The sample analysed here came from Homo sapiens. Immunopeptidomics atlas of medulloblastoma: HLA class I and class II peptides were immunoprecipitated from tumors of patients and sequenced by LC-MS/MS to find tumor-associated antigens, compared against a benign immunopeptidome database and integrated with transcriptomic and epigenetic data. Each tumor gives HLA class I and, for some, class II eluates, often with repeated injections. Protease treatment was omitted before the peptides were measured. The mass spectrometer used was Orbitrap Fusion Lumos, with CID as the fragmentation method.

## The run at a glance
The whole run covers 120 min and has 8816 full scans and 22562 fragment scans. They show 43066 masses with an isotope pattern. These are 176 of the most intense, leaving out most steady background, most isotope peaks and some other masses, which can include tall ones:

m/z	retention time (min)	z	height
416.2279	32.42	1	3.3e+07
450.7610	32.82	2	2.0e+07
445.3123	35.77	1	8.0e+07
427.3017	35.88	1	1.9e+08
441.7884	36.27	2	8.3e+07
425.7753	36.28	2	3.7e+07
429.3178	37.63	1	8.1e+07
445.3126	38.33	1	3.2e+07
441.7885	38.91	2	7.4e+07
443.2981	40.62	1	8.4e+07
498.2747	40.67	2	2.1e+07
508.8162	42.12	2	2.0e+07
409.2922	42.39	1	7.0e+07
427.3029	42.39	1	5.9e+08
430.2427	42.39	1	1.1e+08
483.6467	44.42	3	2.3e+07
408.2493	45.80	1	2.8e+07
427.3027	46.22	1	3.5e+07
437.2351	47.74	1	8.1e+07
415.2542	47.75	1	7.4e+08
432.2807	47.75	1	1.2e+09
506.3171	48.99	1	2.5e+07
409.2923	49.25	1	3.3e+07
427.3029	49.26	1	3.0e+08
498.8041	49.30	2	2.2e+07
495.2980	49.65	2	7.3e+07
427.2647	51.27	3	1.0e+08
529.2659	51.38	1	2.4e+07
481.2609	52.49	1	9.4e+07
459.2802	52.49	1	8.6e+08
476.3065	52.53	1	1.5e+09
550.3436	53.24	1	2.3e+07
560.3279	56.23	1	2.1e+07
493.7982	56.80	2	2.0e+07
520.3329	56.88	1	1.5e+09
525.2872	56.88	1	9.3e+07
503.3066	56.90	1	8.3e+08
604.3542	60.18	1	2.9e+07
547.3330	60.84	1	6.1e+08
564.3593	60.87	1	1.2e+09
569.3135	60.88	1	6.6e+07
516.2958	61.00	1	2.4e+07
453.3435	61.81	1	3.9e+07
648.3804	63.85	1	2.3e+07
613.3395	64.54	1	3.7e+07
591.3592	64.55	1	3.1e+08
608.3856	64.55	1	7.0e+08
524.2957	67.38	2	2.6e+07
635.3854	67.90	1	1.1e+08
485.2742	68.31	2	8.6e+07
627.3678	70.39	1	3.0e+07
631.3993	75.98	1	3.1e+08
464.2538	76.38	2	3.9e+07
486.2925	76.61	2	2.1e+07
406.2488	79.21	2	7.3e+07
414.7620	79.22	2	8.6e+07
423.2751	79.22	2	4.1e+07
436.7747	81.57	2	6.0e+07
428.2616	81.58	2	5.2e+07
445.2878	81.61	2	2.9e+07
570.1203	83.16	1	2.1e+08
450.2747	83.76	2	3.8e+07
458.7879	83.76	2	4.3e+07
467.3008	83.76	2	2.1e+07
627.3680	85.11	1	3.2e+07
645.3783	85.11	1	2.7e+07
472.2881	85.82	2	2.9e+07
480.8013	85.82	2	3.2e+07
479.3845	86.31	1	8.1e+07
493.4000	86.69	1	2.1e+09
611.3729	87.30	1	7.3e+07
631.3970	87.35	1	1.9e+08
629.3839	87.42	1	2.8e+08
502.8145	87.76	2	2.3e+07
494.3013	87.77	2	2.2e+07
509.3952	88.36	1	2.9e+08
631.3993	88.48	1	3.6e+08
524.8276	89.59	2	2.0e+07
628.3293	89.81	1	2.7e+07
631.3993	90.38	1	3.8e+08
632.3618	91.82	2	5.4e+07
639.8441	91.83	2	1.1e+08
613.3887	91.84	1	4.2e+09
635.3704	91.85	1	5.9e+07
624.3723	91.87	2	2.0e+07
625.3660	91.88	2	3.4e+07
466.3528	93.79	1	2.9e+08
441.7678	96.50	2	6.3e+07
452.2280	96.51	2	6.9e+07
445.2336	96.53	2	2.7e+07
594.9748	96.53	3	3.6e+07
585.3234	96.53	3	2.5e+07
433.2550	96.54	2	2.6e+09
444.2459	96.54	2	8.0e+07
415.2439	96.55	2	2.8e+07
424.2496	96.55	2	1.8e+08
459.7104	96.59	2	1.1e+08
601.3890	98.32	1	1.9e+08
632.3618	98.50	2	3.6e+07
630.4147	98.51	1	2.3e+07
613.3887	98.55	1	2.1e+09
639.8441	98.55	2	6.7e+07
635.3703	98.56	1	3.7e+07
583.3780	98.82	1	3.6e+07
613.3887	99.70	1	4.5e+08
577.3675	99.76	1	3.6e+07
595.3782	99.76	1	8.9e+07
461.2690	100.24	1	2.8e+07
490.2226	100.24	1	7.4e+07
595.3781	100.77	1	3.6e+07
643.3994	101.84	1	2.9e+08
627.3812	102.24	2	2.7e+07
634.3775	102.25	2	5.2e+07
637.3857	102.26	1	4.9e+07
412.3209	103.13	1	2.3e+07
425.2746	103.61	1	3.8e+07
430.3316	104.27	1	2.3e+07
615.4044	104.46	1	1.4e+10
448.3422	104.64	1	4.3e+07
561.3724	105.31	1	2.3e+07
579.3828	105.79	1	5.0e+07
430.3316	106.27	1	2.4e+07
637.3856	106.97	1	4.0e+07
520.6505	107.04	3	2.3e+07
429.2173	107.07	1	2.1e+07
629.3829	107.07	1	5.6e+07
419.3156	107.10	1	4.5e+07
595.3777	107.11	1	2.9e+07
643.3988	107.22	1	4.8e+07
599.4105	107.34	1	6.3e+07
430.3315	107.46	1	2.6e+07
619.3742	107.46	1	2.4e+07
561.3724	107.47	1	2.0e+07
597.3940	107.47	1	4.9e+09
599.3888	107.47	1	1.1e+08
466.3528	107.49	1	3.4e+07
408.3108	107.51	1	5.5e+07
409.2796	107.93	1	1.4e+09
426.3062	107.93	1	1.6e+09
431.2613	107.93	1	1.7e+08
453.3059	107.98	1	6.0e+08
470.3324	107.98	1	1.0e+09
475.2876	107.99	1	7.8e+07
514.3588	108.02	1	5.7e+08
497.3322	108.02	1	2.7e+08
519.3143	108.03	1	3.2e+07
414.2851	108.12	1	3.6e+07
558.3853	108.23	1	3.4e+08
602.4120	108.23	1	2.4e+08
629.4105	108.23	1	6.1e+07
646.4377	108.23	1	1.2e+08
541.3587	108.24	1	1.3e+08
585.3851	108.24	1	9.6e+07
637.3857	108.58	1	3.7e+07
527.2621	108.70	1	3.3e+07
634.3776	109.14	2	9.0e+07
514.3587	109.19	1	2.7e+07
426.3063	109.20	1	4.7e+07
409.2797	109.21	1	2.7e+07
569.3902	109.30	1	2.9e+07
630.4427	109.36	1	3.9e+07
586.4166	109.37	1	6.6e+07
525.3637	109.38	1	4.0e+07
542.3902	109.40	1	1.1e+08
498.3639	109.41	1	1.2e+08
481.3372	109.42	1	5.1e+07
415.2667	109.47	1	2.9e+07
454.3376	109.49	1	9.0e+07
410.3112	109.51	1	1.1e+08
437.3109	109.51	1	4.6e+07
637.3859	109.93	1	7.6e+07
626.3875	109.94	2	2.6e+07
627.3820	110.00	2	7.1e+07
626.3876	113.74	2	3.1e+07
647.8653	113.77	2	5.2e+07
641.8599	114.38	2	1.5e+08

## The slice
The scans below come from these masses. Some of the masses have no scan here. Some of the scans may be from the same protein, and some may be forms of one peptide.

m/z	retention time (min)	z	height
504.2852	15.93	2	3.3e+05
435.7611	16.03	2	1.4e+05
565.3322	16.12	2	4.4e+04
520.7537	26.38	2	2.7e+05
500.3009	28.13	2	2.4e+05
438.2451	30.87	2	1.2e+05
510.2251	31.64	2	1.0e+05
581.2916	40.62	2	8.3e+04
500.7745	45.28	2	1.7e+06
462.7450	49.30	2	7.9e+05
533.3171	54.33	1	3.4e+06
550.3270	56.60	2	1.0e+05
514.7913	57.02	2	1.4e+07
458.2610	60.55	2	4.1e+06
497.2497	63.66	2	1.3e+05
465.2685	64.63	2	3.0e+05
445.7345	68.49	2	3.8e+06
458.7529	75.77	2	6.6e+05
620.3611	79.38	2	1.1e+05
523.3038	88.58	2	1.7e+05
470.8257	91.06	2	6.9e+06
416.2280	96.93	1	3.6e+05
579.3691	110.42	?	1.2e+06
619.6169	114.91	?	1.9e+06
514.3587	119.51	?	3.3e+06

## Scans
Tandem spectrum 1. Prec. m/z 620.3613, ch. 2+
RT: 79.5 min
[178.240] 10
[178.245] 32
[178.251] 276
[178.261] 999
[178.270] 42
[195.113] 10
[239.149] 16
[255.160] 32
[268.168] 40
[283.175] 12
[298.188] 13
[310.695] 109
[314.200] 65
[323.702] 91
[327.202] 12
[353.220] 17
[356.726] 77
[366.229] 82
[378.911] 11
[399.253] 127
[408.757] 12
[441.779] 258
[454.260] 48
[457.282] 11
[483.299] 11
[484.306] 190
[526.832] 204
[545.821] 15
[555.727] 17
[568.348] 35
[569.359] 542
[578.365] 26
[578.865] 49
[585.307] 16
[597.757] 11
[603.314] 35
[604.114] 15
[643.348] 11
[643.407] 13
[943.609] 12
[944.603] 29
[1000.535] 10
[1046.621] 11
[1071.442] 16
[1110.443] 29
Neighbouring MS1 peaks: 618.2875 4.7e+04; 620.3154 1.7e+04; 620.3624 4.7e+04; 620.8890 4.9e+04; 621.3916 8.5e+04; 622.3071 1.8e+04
Marked peaks: none
Candidate peptides: unknown

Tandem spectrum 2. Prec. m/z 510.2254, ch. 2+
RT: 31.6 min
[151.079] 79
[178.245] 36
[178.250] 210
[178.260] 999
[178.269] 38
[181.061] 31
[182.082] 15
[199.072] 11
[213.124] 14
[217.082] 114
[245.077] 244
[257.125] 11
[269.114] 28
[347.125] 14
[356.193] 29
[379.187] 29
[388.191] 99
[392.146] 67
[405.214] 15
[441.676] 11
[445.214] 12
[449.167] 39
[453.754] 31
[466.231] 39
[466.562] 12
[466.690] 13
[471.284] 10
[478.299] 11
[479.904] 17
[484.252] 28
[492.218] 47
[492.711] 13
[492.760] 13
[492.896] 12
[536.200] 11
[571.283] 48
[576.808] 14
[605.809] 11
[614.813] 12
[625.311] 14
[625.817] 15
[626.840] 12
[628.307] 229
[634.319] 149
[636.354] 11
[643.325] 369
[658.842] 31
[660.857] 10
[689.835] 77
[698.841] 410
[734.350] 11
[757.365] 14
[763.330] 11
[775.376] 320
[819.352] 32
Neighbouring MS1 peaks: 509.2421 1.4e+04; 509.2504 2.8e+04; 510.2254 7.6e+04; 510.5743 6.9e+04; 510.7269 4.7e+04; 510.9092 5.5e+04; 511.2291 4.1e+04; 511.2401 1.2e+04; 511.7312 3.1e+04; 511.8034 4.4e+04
Marked peaks:
257.125	y2 +TH
356.193	y3 +V
484.252	y4 +Q
571.283	y5 +S
628.307	y6 +G
775.376	y7 +F
388.191	y7++
245.077	b2 +DE
392.146	b3 +F
449.167	b4 +G
536.200	b5 +S
763.330	b7 +QV
757.365	y7-H2O
379.187	y7-H2O++
217.082	a2
Candidate peptides:
1. DEFGSQVTH	near certain
Protein: Astrotactin-2 (ASTN2, O75129)

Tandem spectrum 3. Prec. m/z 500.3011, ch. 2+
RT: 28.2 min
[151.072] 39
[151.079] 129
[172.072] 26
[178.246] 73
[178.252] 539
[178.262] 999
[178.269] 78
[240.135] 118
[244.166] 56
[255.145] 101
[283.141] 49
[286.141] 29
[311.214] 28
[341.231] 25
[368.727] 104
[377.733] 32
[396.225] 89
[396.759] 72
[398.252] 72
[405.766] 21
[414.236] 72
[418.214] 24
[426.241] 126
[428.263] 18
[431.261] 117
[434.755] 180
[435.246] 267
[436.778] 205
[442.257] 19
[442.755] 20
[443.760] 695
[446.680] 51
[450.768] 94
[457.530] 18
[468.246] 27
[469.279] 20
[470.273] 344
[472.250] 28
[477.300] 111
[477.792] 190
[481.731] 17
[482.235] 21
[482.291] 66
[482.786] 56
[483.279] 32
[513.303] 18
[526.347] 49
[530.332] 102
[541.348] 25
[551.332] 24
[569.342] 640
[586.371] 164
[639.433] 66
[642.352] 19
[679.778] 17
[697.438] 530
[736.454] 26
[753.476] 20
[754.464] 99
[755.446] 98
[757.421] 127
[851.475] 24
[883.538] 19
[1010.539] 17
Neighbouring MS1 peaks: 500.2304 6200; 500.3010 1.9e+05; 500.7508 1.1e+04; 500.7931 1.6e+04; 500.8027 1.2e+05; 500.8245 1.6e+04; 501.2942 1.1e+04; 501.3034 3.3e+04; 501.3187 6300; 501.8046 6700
Marked peaks:
431.261	y4
530.332	y5 +V
341.231	b3 +RLA
470.273	b4 +E
569.342	b5 +V
697.438	b6 +K
754.464	b7 +G
377.733	b7++
434.755	b8++ +N
286.141	y3-NH3
414.236	y4-NH3
513.303	y5-NH3
642.352	y6-NH3
551.332	b5-H2O
736.454	b7-H2O
368.727	b7-H2O++
851.475	b8-NH3
426.241	b8-NH3++
541.348	a5
Candidate peptides:
1. RLAEVKGNL	near certain
Protein: Tetratricopeptide repeat protein 7A (TTC7A, Q9ULT0)

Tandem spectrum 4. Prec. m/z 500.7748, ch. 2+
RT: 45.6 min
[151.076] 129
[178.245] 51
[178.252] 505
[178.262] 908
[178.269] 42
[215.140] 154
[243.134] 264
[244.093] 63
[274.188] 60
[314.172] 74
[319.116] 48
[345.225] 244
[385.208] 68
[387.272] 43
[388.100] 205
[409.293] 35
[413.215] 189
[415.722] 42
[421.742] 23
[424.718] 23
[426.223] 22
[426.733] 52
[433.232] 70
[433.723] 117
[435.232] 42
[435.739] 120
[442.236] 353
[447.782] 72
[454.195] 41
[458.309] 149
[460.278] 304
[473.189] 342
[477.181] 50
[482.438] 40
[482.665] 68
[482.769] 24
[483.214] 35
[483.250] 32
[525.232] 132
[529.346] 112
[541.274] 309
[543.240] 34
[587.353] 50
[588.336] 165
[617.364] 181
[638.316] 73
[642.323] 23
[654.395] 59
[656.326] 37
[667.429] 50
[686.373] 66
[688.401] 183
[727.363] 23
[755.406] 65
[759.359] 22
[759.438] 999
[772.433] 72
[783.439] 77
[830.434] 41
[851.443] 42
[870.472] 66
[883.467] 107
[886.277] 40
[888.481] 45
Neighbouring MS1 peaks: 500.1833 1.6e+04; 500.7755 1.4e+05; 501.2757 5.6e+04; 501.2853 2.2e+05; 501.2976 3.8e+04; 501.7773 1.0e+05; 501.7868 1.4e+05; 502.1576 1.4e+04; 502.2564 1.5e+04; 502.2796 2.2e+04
Marked peaks:
460.278	y4
588.336	y5 +Q
413.215	b4
541.274	b5 +Q
642.323	b6 +T
755.406	b7 +L
883.467	b8 +Q
Candidate peptides:
1. GQQVQTLQV	very likely
Protein: Nuclear transcription factor Y subunit alpha (NFYA, P23511)
Looks chimeric with: IEAALRESL [z=2] - b2 243.134, b3 314.172, b4 385.208, y5 617.364, b6 654.395, y6 688.401, y7 759.438, b7 783.439, b8 870.472, y8 888.481

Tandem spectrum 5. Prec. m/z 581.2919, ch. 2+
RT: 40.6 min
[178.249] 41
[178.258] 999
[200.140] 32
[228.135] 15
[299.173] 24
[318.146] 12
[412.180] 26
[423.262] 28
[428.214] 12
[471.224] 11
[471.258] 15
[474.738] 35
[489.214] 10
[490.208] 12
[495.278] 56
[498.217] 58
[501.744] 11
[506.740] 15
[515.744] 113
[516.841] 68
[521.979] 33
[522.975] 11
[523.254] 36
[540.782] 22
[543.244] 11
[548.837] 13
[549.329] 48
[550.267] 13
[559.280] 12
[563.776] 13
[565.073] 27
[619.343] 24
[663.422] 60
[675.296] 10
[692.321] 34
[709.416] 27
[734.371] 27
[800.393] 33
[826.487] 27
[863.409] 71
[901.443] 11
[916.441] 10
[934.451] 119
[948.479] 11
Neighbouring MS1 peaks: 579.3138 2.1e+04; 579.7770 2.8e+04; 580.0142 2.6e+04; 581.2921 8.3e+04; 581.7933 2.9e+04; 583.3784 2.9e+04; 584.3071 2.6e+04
Marked peaks:
619.343	y5
734.371	y6 +D
863.409	y7 +E
934.451	y8 +A
228.135	b2 +NL
299.173	b3 +A
428.214	b4 +E
543.244	b5 +D
800.393	b7 +TR
901.443	b8 +T
515.744	b9++ +E
916.441	y8-H2O
506.740	b9-H2O++
200.140	a2
Candidate peptides:
1. NLAEDTRTEL	near certain
Protein: Kinesin-associated protein 3 (KIFAP3, Q92845)

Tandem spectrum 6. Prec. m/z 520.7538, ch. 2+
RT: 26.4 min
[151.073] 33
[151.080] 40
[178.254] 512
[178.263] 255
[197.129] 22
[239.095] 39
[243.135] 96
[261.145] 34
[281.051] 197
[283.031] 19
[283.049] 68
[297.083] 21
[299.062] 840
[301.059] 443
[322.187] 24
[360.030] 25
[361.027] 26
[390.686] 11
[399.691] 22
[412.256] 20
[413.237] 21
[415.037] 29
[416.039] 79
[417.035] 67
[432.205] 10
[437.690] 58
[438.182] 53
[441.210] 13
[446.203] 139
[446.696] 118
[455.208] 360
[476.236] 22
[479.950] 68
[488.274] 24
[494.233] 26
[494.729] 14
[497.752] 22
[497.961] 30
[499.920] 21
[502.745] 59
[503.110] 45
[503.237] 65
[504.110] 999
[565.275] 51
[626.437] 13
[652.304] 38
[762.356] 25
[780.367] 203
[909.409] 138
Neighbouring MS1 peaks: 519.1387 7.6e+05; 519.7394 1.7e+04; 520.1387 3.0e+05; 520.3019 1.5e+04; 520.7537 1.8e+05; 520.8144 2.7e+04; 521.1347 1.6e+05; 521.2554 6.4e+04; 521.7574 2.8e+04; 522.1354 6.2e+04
Marked peaks:
261.145	y2 +EL
476.236	y4 +SQ
322.187	b3 +ALH
565.275	b5 +DQ
652.304	b6 +S
780.367	b7 +Q
390.686	b7++
909.409	b8 +E
455.208	b8++
243.135	y2-H2O
762.356	b7-H2O
446.203	b8-H2O++
446.696	b8-NH3++
494.233	int(LHDQ)
Candidate peptides:
1. ALHDQSQEL	near certain
Protein: HAUS augmin-like complex subunit 5 (HAUS5, O94927)

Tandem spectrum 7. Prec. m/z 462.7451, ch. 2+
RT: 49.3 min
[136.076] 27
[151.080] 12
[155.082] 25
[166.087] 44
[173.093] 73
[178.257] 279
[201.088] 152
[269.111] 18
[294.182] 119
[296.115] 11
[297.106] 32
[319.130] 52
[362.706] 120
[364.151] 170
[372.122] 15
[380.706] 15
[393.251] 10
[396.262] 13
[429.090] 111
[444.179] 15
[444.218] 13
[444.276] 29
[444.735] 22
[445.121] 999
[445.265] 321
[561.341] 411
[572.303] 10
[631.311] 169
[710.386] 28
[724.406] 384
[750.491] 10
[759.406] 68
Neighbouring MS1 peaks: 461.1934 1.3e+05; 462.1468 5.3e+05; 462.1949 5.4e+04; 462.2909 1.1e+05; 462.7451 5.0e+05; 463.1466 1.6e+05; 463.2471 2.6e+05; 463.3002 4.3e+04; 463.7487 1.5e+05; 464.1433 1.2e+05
Marked peaks:
166.087	y1 +F
294.182	y2 +K
393.251	y3 +V
561.341	y5 +PA
724.406	y6 +Y
362.706	y6++
201.088	b2 +AE
364.151	b3 +Y
631.311	b6 +PAV
759.406	b7 +K
173.093	a2
396.262	int(PAVK)
136.076	imm(Y)
Candidate peptides:
1. AEYPAVKF	near certain
Protein: Phosducin-like protein (PDCL, Q13371)

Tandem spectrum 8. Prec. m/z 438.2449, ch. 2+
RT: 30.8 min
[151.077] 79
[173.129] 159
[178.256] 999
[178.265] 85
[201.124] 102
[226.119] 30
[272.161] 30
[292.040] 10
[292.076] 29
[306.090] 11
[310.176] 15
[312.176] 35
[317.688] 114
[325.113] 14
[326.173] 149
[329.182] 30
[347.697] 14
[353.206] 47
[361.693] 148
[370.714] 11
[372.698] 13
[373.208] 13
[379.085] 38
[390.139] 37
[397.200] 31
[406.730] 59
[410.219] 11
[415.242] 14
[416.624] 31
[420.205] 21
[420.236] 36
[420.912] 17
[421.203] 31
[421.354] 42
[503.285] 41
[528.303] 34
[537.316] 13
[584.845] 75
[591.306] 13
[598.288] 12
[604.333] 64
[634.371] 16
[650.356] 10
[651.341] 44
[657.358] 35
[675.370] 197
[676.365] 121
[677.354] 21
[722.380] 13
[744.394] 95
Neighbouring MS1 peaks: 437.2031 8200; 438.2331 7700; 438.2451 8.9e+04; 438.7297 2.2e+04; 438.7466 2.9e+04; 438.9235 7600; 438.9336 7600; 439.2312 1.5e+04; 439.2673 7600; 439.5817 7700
Marked peaks:
503.285	y5
604.333	y6 +T
675.370	y7 +A
201.124	b2 +SL
272.161	b3 +A
373.208	b4 +T
744.394	b8
372.698	b8++
657.358	y7-H2O
329.182	y7-H2O++
598.288	b7-H2O
173.129	a2
Candidate peptides:
1. SLATGGEKL	very likely
2. SLATVTGNL	long shot
Protein: Coatomer subunit epsilon (COPE, O14579)

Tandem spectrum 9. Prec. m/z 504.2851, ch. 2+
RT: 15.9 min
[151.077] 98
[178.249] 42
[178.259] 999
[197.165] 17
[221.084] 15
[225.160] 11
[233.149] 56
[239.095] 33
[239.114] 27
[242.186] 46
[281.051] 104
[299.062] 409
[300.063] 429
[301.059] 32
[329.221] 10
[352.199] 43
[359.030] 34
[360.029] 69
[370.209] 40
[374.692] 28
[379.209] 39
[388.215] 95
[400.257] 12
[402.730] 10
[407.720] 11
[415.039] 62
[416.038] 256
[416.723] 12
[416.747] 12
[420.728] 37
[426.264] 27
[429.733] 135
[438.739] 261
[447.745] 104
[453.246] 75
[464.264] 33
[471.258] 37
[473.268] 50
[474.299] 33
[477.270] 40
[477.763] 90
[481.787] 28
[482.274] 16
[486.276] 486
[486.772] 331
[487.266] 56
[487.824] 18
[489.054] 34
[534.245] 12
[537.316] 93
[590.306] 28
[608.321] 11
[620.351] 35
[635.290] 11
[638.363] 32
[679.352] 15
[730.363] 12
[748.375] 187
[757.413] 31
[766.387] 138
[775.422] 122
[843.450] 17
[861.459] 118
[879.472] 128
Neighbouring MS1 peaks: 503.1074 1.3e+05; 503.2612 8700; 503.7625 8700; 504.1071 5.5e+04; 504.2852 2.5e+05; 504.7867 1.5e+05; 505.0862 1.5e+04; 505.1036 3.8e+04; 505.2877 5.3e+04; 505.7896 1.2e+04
Marked peaks:
233.149	y2 +TL
370.209	y3 +H
471.258	y4 +T
608.321	y5 +H
679.352	y6 +A
766.387	y7 +S
879.472	y8 +L
242.186	b2 +KL
329.221	b3 +S
400.257	b4 +A
537.316	b5 +H
638.363	b6 +T
775.422	b7 +H
388.215	b7++
438.739	b8++ +T
352.199	y3-H2O
453.246	y4-H2O
590.306	y5-H2O
748.375	y7-H2O
374.692	y7-H2O++
861.459	y8-H2O
225.160	b2-NH3
620.351	b6-H2O
757.413	b7-H2O
379.209	b7-H2O++
429.733	b8-H2O++
Candidate peptides:
1. KLSAHTHTL	near certain
Protein: Laminin subunit beta-2 (LAMB2, P55268)

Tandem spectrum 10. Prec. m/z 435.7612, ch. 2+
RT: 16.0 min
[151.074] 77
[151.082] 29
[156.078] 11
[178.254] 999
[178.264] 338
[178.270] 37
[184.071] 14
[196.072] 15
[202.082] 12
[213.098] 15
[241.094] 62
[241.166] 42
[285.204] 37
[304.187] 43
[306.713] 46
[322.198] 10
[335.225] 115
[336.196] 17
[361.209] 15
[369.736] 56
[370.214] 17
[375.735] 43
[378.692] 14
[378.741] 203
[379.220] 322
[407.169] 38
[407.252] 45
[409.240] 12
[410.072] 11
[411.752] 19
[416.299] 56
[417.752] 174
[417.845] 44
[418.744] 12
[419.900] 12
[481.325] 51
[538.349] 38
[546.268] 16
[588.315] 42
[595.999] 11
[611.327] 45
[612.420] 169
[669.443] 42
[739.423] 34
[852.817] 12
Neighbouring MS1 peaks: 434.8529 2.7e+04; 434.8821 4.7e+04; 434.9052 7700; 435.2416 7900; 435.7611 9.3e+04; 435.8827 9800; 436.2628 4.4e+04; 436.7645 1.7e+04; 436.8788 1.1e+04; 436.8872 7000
Marked peaks:
416.299	y3 +RKL
612.420	y5 +PV
306.713	y5++
669.443	y6 +G
335.225	y6++
378.741	y7++ +S
407.252	y8++ +G
202.082	b3 +GGS
611.327	b7
739.423	b8 +K
370.214	b8++
369.736	y7-H2O++
184.071	b3-H2O
241.094	b4-H2O
361.209	b8-H2O++
481.325	int(PVRK)
Candidate peptides:
1. GGSGPVRKL	near certain
Protein: Estrogen-related receptor gamma (ESRRG, P62508)

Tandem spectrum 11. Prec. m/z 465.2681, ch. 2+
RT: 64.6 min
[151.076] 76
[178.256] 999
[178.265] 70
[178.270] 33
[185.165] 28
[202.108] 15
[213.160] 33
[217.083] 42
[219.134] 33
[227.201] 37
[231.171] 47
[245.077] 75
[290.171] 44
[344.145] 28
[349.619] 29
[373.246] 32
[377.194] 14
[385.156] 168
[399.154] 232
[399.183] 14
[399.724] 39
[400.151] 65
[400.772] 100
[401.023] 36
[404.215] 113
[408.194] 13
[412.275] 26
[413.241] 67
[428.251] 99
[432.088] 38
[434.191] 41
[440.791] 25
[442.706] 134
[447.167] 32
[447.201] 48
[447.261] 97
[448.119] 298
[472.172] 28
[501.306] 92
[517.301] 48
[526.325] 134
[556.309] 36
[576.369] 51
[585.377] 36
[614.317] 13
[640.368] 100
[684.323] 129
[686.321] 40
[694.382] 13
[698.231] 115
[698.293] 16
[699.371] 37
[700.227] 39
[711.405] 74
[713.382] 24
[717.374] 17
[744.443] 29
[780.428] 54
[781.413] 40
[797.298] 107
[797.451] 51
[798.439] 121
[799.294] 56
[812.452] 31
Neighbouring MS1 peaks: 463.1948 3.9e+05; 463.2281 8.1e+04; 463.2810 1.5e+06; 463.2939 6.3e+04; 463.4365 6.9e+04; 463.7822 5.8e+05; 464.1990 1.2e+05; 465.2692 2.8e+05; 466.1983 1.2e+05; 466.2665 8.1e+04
Marked peaks:
219.134	y2 +SL
290.171	y3 +A
404.215	y4 +N
517.301	y5 +L
717.374	y7 +AE
213.160	b2 +VL
413.241	b4 +AE
526.325	b5 +L
640.368	b6 +N
711.405	b7 +A
798.439	b8 +S
699.371	y7-H2O
812.452	y8-H2O
694.382	b7-NH3
780.428	b8-H2O
781.413	b8-NH3
185.165	a2
Candidate peptides:
1. VLAELNASL	near certain
Protein: Ribosome quality control complex subunit NEMF (NEMF, O60524)

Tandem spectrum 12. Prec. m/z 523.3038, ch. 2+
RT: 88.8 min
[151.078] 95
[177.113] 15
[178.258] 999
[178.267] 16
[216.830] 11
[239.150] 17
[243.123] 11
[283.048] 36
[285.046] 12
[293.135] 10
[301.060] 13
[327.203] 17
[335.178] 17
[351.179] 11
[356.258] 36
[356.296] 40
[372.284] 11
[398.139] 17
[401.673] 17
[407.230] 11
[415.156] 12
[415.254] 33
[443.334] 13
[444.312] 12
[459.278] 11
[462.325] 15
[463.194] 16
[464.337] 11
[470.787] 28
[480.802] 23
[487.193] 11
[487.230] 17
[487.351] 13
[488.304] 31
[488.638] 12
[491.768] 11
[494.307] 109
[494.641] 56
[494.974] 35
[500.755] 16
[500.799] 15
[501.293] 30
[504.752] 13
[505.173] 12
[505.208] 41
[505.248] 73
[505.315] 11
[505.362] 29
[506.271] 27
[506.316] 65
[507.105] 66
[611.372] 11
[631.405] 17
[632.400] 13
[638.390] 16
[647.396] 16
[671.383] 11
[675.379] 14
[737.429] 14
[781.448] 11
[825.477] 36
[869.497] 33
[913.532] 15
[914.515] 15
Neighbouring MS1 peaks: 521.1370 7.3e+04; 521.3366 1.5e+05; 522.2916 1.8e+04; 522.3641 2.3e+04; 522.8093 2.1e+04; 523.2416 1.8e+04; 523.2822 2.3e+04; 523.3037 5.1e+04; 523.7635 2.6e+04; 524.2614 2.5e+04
Marked peaks: none
Candidate peptides: no reliable match

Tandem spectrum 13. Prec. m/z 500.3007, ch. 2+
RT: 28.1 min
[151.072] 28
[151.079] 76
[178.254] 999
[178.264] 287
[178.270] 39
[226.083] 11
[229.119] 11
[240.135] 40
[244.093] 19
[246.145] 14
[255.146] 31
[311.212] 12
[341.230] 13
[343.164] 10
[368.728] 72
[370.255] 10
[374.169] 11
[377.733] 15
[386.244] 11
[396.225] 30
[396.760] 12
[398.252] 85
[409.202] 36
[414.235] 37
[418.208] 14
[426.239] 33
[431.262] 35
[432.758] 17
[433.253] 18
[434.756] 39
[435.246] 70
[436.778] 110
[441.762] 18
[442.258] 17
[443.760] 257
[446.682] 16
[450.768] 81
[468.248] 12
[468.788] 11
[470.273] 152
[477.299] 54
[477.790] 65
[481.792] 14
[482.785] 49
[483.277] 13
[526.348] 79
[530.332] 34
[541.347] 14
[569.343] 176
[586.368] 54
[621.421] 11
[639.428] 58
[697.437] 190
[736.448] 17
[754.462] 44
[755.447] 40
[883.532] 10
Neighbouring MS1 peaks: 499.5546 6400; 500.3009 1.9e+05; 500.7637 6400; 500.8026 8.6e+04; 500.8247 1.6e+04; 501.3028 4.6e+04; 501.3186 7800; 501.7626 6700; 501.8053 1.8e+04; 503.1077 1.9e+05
The same precursor as scan 3 and at about the same time. Shared peaks include that scan's b4, b5, b6, b7, b7++, b8++, y4 and y5.
Marked peaks:
246.145	y2 +NL
431.262	y4 +KG
530.332	y5 +V
341.230	b3 +RLA
470.273	b4 +E
569.343	b5 +V
697.437	b6 +K
754.462	b7 +G
377.733	b7++
434.756	b8++ +N
229.119	y2-NH3
414.235	y4-NH3
736.448	b7-H2O
368.728	b7-H2O++
426.239	b8-NH3++
541.347	a5
Candidate peptides:
1. RLAEVKGNL	near certain
Protein: Tetratricopeptide repeat protein 7A (TTC7A, Q9ULT0)

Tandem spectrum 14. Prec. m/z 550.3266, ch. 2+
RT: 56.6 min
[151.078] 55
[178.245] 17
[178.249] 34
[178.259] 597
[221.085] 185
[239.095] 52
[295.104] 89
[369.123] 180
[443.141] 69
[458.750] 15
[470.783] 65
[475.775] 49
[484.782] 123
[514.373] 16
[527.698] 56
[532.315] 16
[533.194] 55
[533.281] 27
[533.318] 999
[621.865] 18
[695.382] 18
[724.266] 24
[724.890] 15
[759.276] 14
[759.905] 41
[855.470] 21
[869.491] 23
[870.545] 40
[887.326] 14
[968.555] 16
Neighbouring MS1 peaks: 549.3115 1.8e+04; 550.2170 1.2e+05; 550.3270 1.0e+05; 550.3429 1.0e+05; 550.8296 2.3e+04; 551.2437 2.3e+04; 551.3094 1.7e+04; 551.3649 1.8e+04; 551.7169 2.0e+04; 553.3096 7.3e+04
Marked peaks:
514.373	y4
870.545	y7 +EQV
855.470	b7
968.555	b8 +L
484.782	b8++
475.775	b8-H2O++
Candidate peptides:
1. TQEQVRLLI	very likely
Protein: HAUS augmin-like complex subunit 5 (HAUS5, O94927)

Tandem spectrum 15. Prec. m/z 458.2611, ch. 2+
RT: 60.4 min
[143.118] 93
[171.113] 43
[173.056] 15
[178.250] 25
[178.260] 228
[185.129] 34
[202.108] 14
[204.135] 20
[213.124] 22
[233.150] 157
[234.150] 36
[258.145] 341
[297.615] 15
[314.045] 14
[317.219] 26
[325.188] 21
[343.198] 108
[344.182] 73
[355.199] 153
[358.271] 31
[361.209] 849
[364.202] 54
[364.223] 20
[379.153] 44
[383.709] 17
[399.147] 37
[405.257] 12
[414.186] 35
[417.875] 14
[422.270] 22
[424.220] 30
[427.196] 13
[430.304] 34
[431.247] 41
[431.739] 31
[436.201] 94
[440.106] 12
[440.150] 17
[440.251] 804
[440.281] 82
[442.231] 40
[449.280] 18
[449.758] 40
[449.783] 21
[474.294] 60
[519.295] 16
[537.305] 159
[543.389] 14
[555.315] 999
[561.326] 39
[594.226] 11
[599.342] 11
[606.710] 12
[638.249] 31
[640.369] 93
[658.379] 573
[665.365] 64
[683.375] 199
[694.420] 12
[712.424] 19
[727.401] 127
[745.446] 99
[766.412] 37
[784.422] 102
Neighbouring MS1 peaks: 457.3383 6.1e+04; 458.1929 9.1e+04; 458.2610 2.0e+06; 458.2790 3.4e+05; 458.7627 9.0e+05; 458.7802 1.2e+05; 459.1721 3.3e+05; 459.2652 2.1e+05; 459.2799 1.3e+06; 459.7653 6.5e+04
Marked peaks:
233.150	y2 +TL
361.209	y3 +Q
474.294	y4 +I
561.326	y5 +S
658.379	y6 +P
171.113	b2 +GL
258.145	b3 +S
355.199	b4 +P
442.231	b5 +S
555.315	b6 +I
683.375	b7 +Q
784.422	b8 +T
343.198	y3-H2O
344.182	y3-NH3
640.369	y6-H2O
727.401	y7-H2O
424.220	b5-H2O
537.305	b6-H2O
665.365	b7-H2O
766.412	b8-H2O
143.118	a2
Candidate peptides:
1. GLSPSIQTL	near certain
Protein: Serine/threonine-protein phosphatase 4 catalytic subunit (PPP4C, P60510)

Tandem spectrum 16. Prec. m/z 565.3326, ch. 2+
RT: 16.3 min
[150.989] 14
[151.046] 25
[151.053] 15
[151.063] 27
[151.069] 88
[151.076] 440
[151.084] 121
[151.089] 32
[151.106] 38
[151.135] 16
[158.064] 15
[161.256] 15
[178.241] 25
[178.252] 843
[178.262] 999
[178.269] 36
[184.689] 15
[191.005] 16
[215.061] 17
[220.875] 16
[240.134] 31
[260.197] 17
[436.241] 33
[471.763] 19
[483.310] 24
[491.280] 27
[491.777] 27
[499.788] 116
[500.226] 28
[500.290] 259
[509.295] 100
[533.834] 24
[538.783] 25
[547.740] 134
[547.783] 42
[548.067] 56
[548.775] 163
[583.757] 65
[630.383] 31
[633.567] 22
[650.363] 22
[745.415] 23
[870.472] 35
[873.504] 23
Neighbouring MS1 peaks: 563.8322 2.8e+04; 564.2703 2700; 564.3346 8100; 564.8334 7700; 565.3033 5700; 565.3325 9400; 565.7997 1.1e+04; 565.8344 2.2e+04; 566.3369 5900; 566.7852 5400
Marked peaks:
260.197	y2 +KI
630.383	y5 +LQE
745.415	y6 +D
873.504	y7 +K
500.290	b4
870.472	b7 +LQE
499.788	b8++ +K
240.134	b2-NH3
491.280	b8-NH3++
Candidate peptides:
1. KQKDLQEKI	very likely
Protein: Phosducin-like protein (PDCL, Q13371)

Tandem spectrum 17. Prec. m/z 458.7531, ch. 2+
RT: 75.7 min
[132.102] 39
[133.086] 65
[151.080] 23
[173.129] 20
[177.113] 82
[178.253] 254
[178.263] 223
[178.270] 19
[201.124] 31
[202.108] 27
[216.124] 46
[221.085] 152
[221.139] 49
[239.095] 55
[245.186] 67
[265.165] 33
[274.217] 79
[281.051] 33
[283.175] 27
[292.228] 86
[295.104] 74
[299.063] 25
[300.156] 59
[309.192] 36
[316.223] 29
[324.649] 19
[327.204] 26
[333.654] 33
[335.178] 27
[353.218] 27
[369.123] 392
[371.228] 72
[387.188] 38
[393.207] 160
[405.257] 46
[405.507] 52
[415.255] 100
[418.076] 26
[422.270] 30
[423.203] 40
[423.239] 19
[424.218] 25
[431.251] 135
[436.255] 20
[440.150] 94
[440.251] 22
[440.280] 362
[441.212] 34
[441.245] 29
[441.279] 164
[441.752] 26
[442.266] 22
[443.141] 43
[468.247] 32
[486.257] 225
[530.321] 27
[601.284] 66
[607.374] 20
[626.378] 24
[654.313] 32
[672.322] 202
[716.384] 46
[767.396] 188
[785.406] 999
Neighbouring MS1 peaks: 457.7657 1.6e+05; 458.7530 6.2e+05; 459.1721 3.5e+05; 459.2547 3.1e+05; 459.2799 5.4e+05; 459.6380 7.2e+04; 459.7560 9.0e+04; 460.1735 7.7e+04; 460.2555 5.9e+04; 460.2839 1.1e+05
Marked peaks:
132.102	y1 +L
245.186	y2 +I
316.223	y3 +A
431.251	y4 +D
530.321	y5 +V
716.384	y7 +AD
201.124	b2 +SL
387.188	b4 +AD
486.257	b5 +V
601.284	b6 +D
672.322	b7 +A
785.406	b8 +I
468.247	b5-H2O
654.313	b7-H2O
767.396	b8-H2O
173.129	a2
300.156	int(LAD)
Candidate peptides:
1. SLADVDAIL	near certain
Protein: Laminin subunit beta-2 (LAMB2, P55268)

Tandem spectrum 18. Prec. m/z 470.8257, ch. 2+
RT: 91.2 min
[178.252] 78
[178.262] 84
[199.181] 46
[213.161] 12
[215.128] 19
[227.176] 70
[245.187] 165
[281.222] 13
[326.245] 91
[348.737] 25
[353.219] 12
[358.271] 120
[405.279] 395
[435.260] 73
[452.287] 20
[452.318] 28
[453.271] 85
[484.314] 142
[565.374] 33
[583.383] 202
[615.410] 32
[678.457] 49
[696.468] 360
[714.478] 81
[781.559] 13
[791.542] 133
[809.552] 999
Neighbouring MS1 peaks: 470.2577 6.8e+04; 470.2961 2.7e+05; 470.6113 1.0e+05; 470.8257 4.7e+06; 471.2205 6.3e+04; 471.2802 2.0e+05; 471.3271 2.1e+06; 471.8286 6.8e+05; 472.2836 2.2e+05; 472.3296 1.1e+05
Marked peaks:
245.187	y2 +II
358.271	y3 +L
615.410	y6 +GTV
714.478	y7 +V
227.176	b2 +II
326.245	b3 +V
484.314	b5 +GT
583.383	b6 +V
696.468	b7 +L
809.552	b8 +I
565.374	b6-H2O
678.457	b7-H2O
791.542	b8-H2O
199.181	a2
781.559	a8
213.161	int(IV)
Candidate peptides:
1. IIVGTVLII	very likely
Protein: HLA class II histocompatibility antigen, DP alpha 1 chain (HLA-DPA1, P20036)

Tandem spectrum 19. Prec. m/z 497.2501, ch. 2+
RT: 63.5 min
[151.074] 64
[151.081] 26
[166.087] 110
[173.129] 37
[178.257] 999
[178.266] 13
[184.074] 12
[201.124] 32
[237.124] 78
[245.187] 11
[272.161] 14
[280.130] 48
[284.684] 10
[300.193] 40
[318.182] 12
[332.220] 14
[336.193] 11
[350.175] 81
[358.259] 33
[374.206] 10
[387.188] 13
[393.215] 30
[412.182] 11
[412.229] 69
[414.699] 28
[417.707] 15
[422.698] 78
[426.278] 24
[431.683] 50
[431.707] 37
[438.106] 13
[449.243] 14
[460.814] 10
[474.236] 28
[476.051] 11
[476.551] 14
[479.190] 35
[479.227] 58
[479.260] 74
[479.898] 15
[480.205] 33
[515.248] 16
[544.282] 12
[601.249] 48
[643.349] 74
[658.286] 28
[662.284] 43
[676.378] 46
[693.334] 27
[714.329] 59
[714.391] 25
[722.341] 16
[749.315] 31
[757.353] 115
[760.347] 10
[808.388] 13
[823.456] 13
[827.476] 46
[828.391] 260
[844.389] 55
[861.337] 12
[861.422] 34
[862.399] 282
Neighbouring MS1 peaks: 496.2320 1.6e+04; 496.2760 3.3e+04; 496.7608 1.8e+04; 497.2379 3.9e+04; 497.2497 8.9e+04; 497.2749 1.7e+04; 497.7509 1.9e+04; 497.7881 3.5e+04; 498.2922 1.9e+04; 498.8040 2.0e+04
Marked peaks:
245.187	y2 +LL
332.220	y3 +S
479.260	y4 +M[Oxidation]
722.341	y6 +DQ
201.124	b2 +SL
272.161	b3 +A
387.188	b4 +D
515.248	b5 +Q
662.284	b6 +M[Oxidation]
749.315	b7 +S
862.399	b8 +L
844.389	b8-H2O
173.129	a2
Candidate peptides:
1. SLADQM[Oxidation]SLL	near certain
Protein: Estrogen-related receptor gamma (ESRRG, P62508)
Looks chimeric with: DEHLYVAF [z=2] - y1 166.087, y2 237.124, y3 336.193, b5 658.286, b6 757.353, b7 828.391

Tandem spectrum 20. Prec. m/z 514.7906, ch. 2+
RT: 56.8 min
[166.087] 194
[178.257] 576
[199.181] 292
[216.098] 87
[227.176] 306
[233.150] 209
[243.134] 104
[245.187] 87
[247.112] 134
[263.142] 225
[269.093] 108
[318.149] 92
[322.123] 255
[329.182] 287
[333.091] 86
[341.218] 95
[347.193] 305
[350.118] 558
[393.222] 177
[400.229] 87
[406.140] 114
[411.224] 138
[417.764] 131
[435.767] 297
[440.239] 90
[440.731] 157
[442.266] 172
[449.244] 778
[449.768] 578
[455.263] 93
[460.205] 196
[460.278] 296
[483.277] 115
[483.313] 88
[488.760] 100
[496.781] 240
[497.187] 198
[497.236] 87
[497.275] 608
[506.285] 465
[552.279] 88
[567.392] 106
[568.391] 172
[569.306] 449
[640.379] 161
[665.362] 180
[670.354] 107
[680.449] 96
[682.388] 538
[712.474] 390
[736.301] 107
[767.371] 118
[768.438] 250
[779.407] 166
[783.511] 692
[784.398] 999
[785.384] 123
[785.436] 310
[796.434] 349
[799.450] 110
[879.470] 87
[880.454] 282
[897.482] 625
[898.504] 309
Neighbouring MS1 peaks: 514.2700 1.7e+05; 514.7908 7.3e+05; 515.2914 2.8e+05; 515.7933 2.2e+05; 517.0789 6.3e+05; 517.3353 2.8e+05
Marked peaks:
233.150	y2 +TL
347.193	y3 +N
460.278	y4 +L
227.176	b2 +IL
341.218	b3 +N
455.263	b4 +N
569.306	b5 +N
682.388	b6 +L
796.434	b7 +N
897.482	b8 +T
329.182	y3-H2O
442.266	y4-H2O
670.354	y6-H2O
784.398	y7-H2O
785.384	y7-NH3
552.279	b5-NH3
665.362	b6-NH3
779.407	b7-NH3
879.470	b8-H2O
880.454	b8-NH3
199.181	a2
768.438	a7
216.098	int(NT)
Candidate peptides:
1. ILNNNLNTL	near certain
Protein: HLA class II histocompatibility antigen, DP alpha 1 chain (HLA-DPA1, P20036)
Looks chimeric with: VM[Oxidation]APRTLLL [z=2] - y2 245.187, b2 247.112, b3 318.149, y6 712.474, y7 783.511, b7 785.436

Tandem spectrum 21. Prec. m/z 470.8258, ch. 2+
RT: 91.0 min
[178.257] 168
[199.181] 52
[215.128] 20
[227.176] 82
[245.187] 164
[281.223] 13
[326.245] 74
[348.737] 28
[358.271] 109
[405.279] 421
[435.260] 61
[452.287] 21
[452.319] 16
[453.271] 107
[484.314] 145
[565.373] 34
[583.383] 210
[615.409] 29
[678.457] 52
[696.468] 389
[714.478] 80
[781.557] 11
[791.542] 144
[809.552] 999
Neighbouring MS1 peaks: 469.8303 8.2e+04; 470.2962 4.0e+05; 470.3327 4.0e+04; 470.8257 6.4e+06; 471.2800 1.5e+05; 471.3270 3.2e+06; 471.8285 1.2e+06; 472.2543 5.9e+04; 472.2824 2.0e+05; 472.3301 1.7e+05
The same precursor as scan 18 and at about the same time. Recurring here: scan 18's b5, b6, b7, b8, y2, y3, y6 and y7.
Marked peaks:
245.187	y2 +II
358.271	y3 +L
615.409	y6 +GTV
714.478	y7 +V
227.176	b2 +II
326.245	b3 +V
484.314	b5 +GT
583.383	b6 +V
696.468	b7 +L
809.552	b8 +I
565.373	b6-H2O
678.457	b7-H2O
791.542	b8-H2O
199.181	a2
781.557	a8
Candidate peptides:
1. IIVGTVLII	very likely
Protein: HLA class II histocompatibility antigen, DP alpha 1 chain (HLA-DPA1, P20036)

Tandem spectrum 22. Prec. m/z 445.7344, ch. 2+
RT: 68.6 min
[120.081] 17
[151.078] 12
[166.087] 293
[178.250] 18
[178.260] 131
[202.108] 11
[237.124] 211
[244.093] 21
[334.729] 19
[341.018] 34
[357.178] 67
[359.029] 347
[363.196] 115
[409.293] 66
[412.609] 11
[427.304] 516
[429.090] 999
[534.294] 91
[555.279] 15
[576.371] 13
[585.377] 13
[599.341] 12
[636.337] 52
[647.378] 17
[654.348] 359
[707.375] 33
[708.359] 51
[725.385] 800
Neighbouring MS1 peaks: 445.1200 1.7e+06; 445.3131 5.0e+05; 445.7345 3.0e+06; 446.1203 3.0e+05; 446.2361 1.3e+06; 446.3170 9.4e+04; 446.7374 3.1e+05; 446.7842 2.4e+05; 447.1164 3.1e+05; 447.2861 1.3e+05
Marked peaks:
166.087	y1 +F
237.124	y2 +A
534.294	y5 +PTV
647.378	y6 +L
244.093	b2 +NE
357.178	b3 +L
555.279	b5 +PT
654.348	b6 +V
725.385	b7 +A
636.337	b6-H2O
707.375	b7-H2O
708.359	b7-NH3
120.081	imm(F)
Candidate peptides:
1. NELPTVAF	near certain
Protein: Guanine nucleotide-binding protein-like 3-like protein (GNL3L, Q9NVN8)

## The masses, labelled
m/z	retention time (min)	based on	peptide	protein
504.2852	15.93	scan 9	KLSAHTHTL	LAMB2
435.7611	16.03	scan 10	GGSGPVRKL	ESRRG
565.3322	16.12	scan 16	KQKDLQEKI	PDCL
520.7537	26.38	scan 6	ALHDQSQEL	HAUS5
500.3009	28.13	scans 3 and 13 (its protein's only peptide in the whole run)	RLAEVKGNL	TTC7A (rests on one peptide)
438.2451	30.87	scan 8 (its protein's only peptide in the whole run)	SLATGGEKL	COPE (rests on one peptide)
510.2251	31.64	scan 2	DEFGSQVTH	ASTN2
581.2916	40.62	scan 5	NLAEDTRTEL	KIFAP3
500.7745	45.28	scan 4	GQQVQTLQV	NFYA
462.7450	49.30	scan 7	AEYPAVKF	PDCL
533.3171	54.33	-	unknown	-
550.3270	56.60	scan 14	TQEQVRLLI	HAUS5
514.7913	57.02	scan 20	ILNNNLNTL	HLA-DPA1
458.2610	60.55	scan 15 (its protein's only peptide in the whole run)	GLSPSIQTL	PPP4C (rests on one peptide)
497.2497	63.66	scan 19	SLADQM[Oxidation]SLL	ESRRG
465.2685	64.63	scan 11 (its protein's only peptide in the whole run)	VLAELNASL	NEMF (rests on one peptide)
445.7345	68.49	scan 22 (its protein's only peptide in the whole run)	NELPTVAF	GNL3L (rests on one peptide)
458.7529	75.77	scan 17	SLADVDAIL	LAMB2
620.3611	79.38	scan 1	unknown	-
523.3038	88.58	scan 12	unknown	-
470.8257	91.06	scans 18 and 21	IIVGTVLII	HLA-DPA1
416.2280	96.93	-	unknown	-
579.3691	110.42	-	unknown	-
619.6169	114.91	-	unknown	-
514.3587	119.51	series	probably a PEG-type polymer or detergent, in a series with steps of C2H4O	-

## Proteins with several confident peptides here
- Scans 6 and 14: 2 peptides of HAUS augmin-like complex subunit 5 (HAUS5, O94927). These scans cover residues 357-365 and 396-404 of its 633 residues.
- Scans 7 and 16: 2 peptides of Phosducin-like protein (PDCL, Q13371). These scans cover residues 107-115 and 207-214 of its 301 residues.
- Scans 9 and 17: 2 peptides of Laminin subunit beta-2 (LAMB2, P55268). These scans cover residues 1392-1400 and 1565-1573 of its 1798 residues.
- Scans 10 and 19: 2 peptides of Estrogen-related receptor gamma (ESRRG, P62508). These scans cover residues 92-100 and 293-301 of its 458 residues.
- Scans 18, 20 and 21: 2 peptides of HLA class II histocompatibility antigen, DP alpha 1 chain (HLA-DPA1, P20036). These scans cover residues 96-104 and 237-245 of its 260 residues.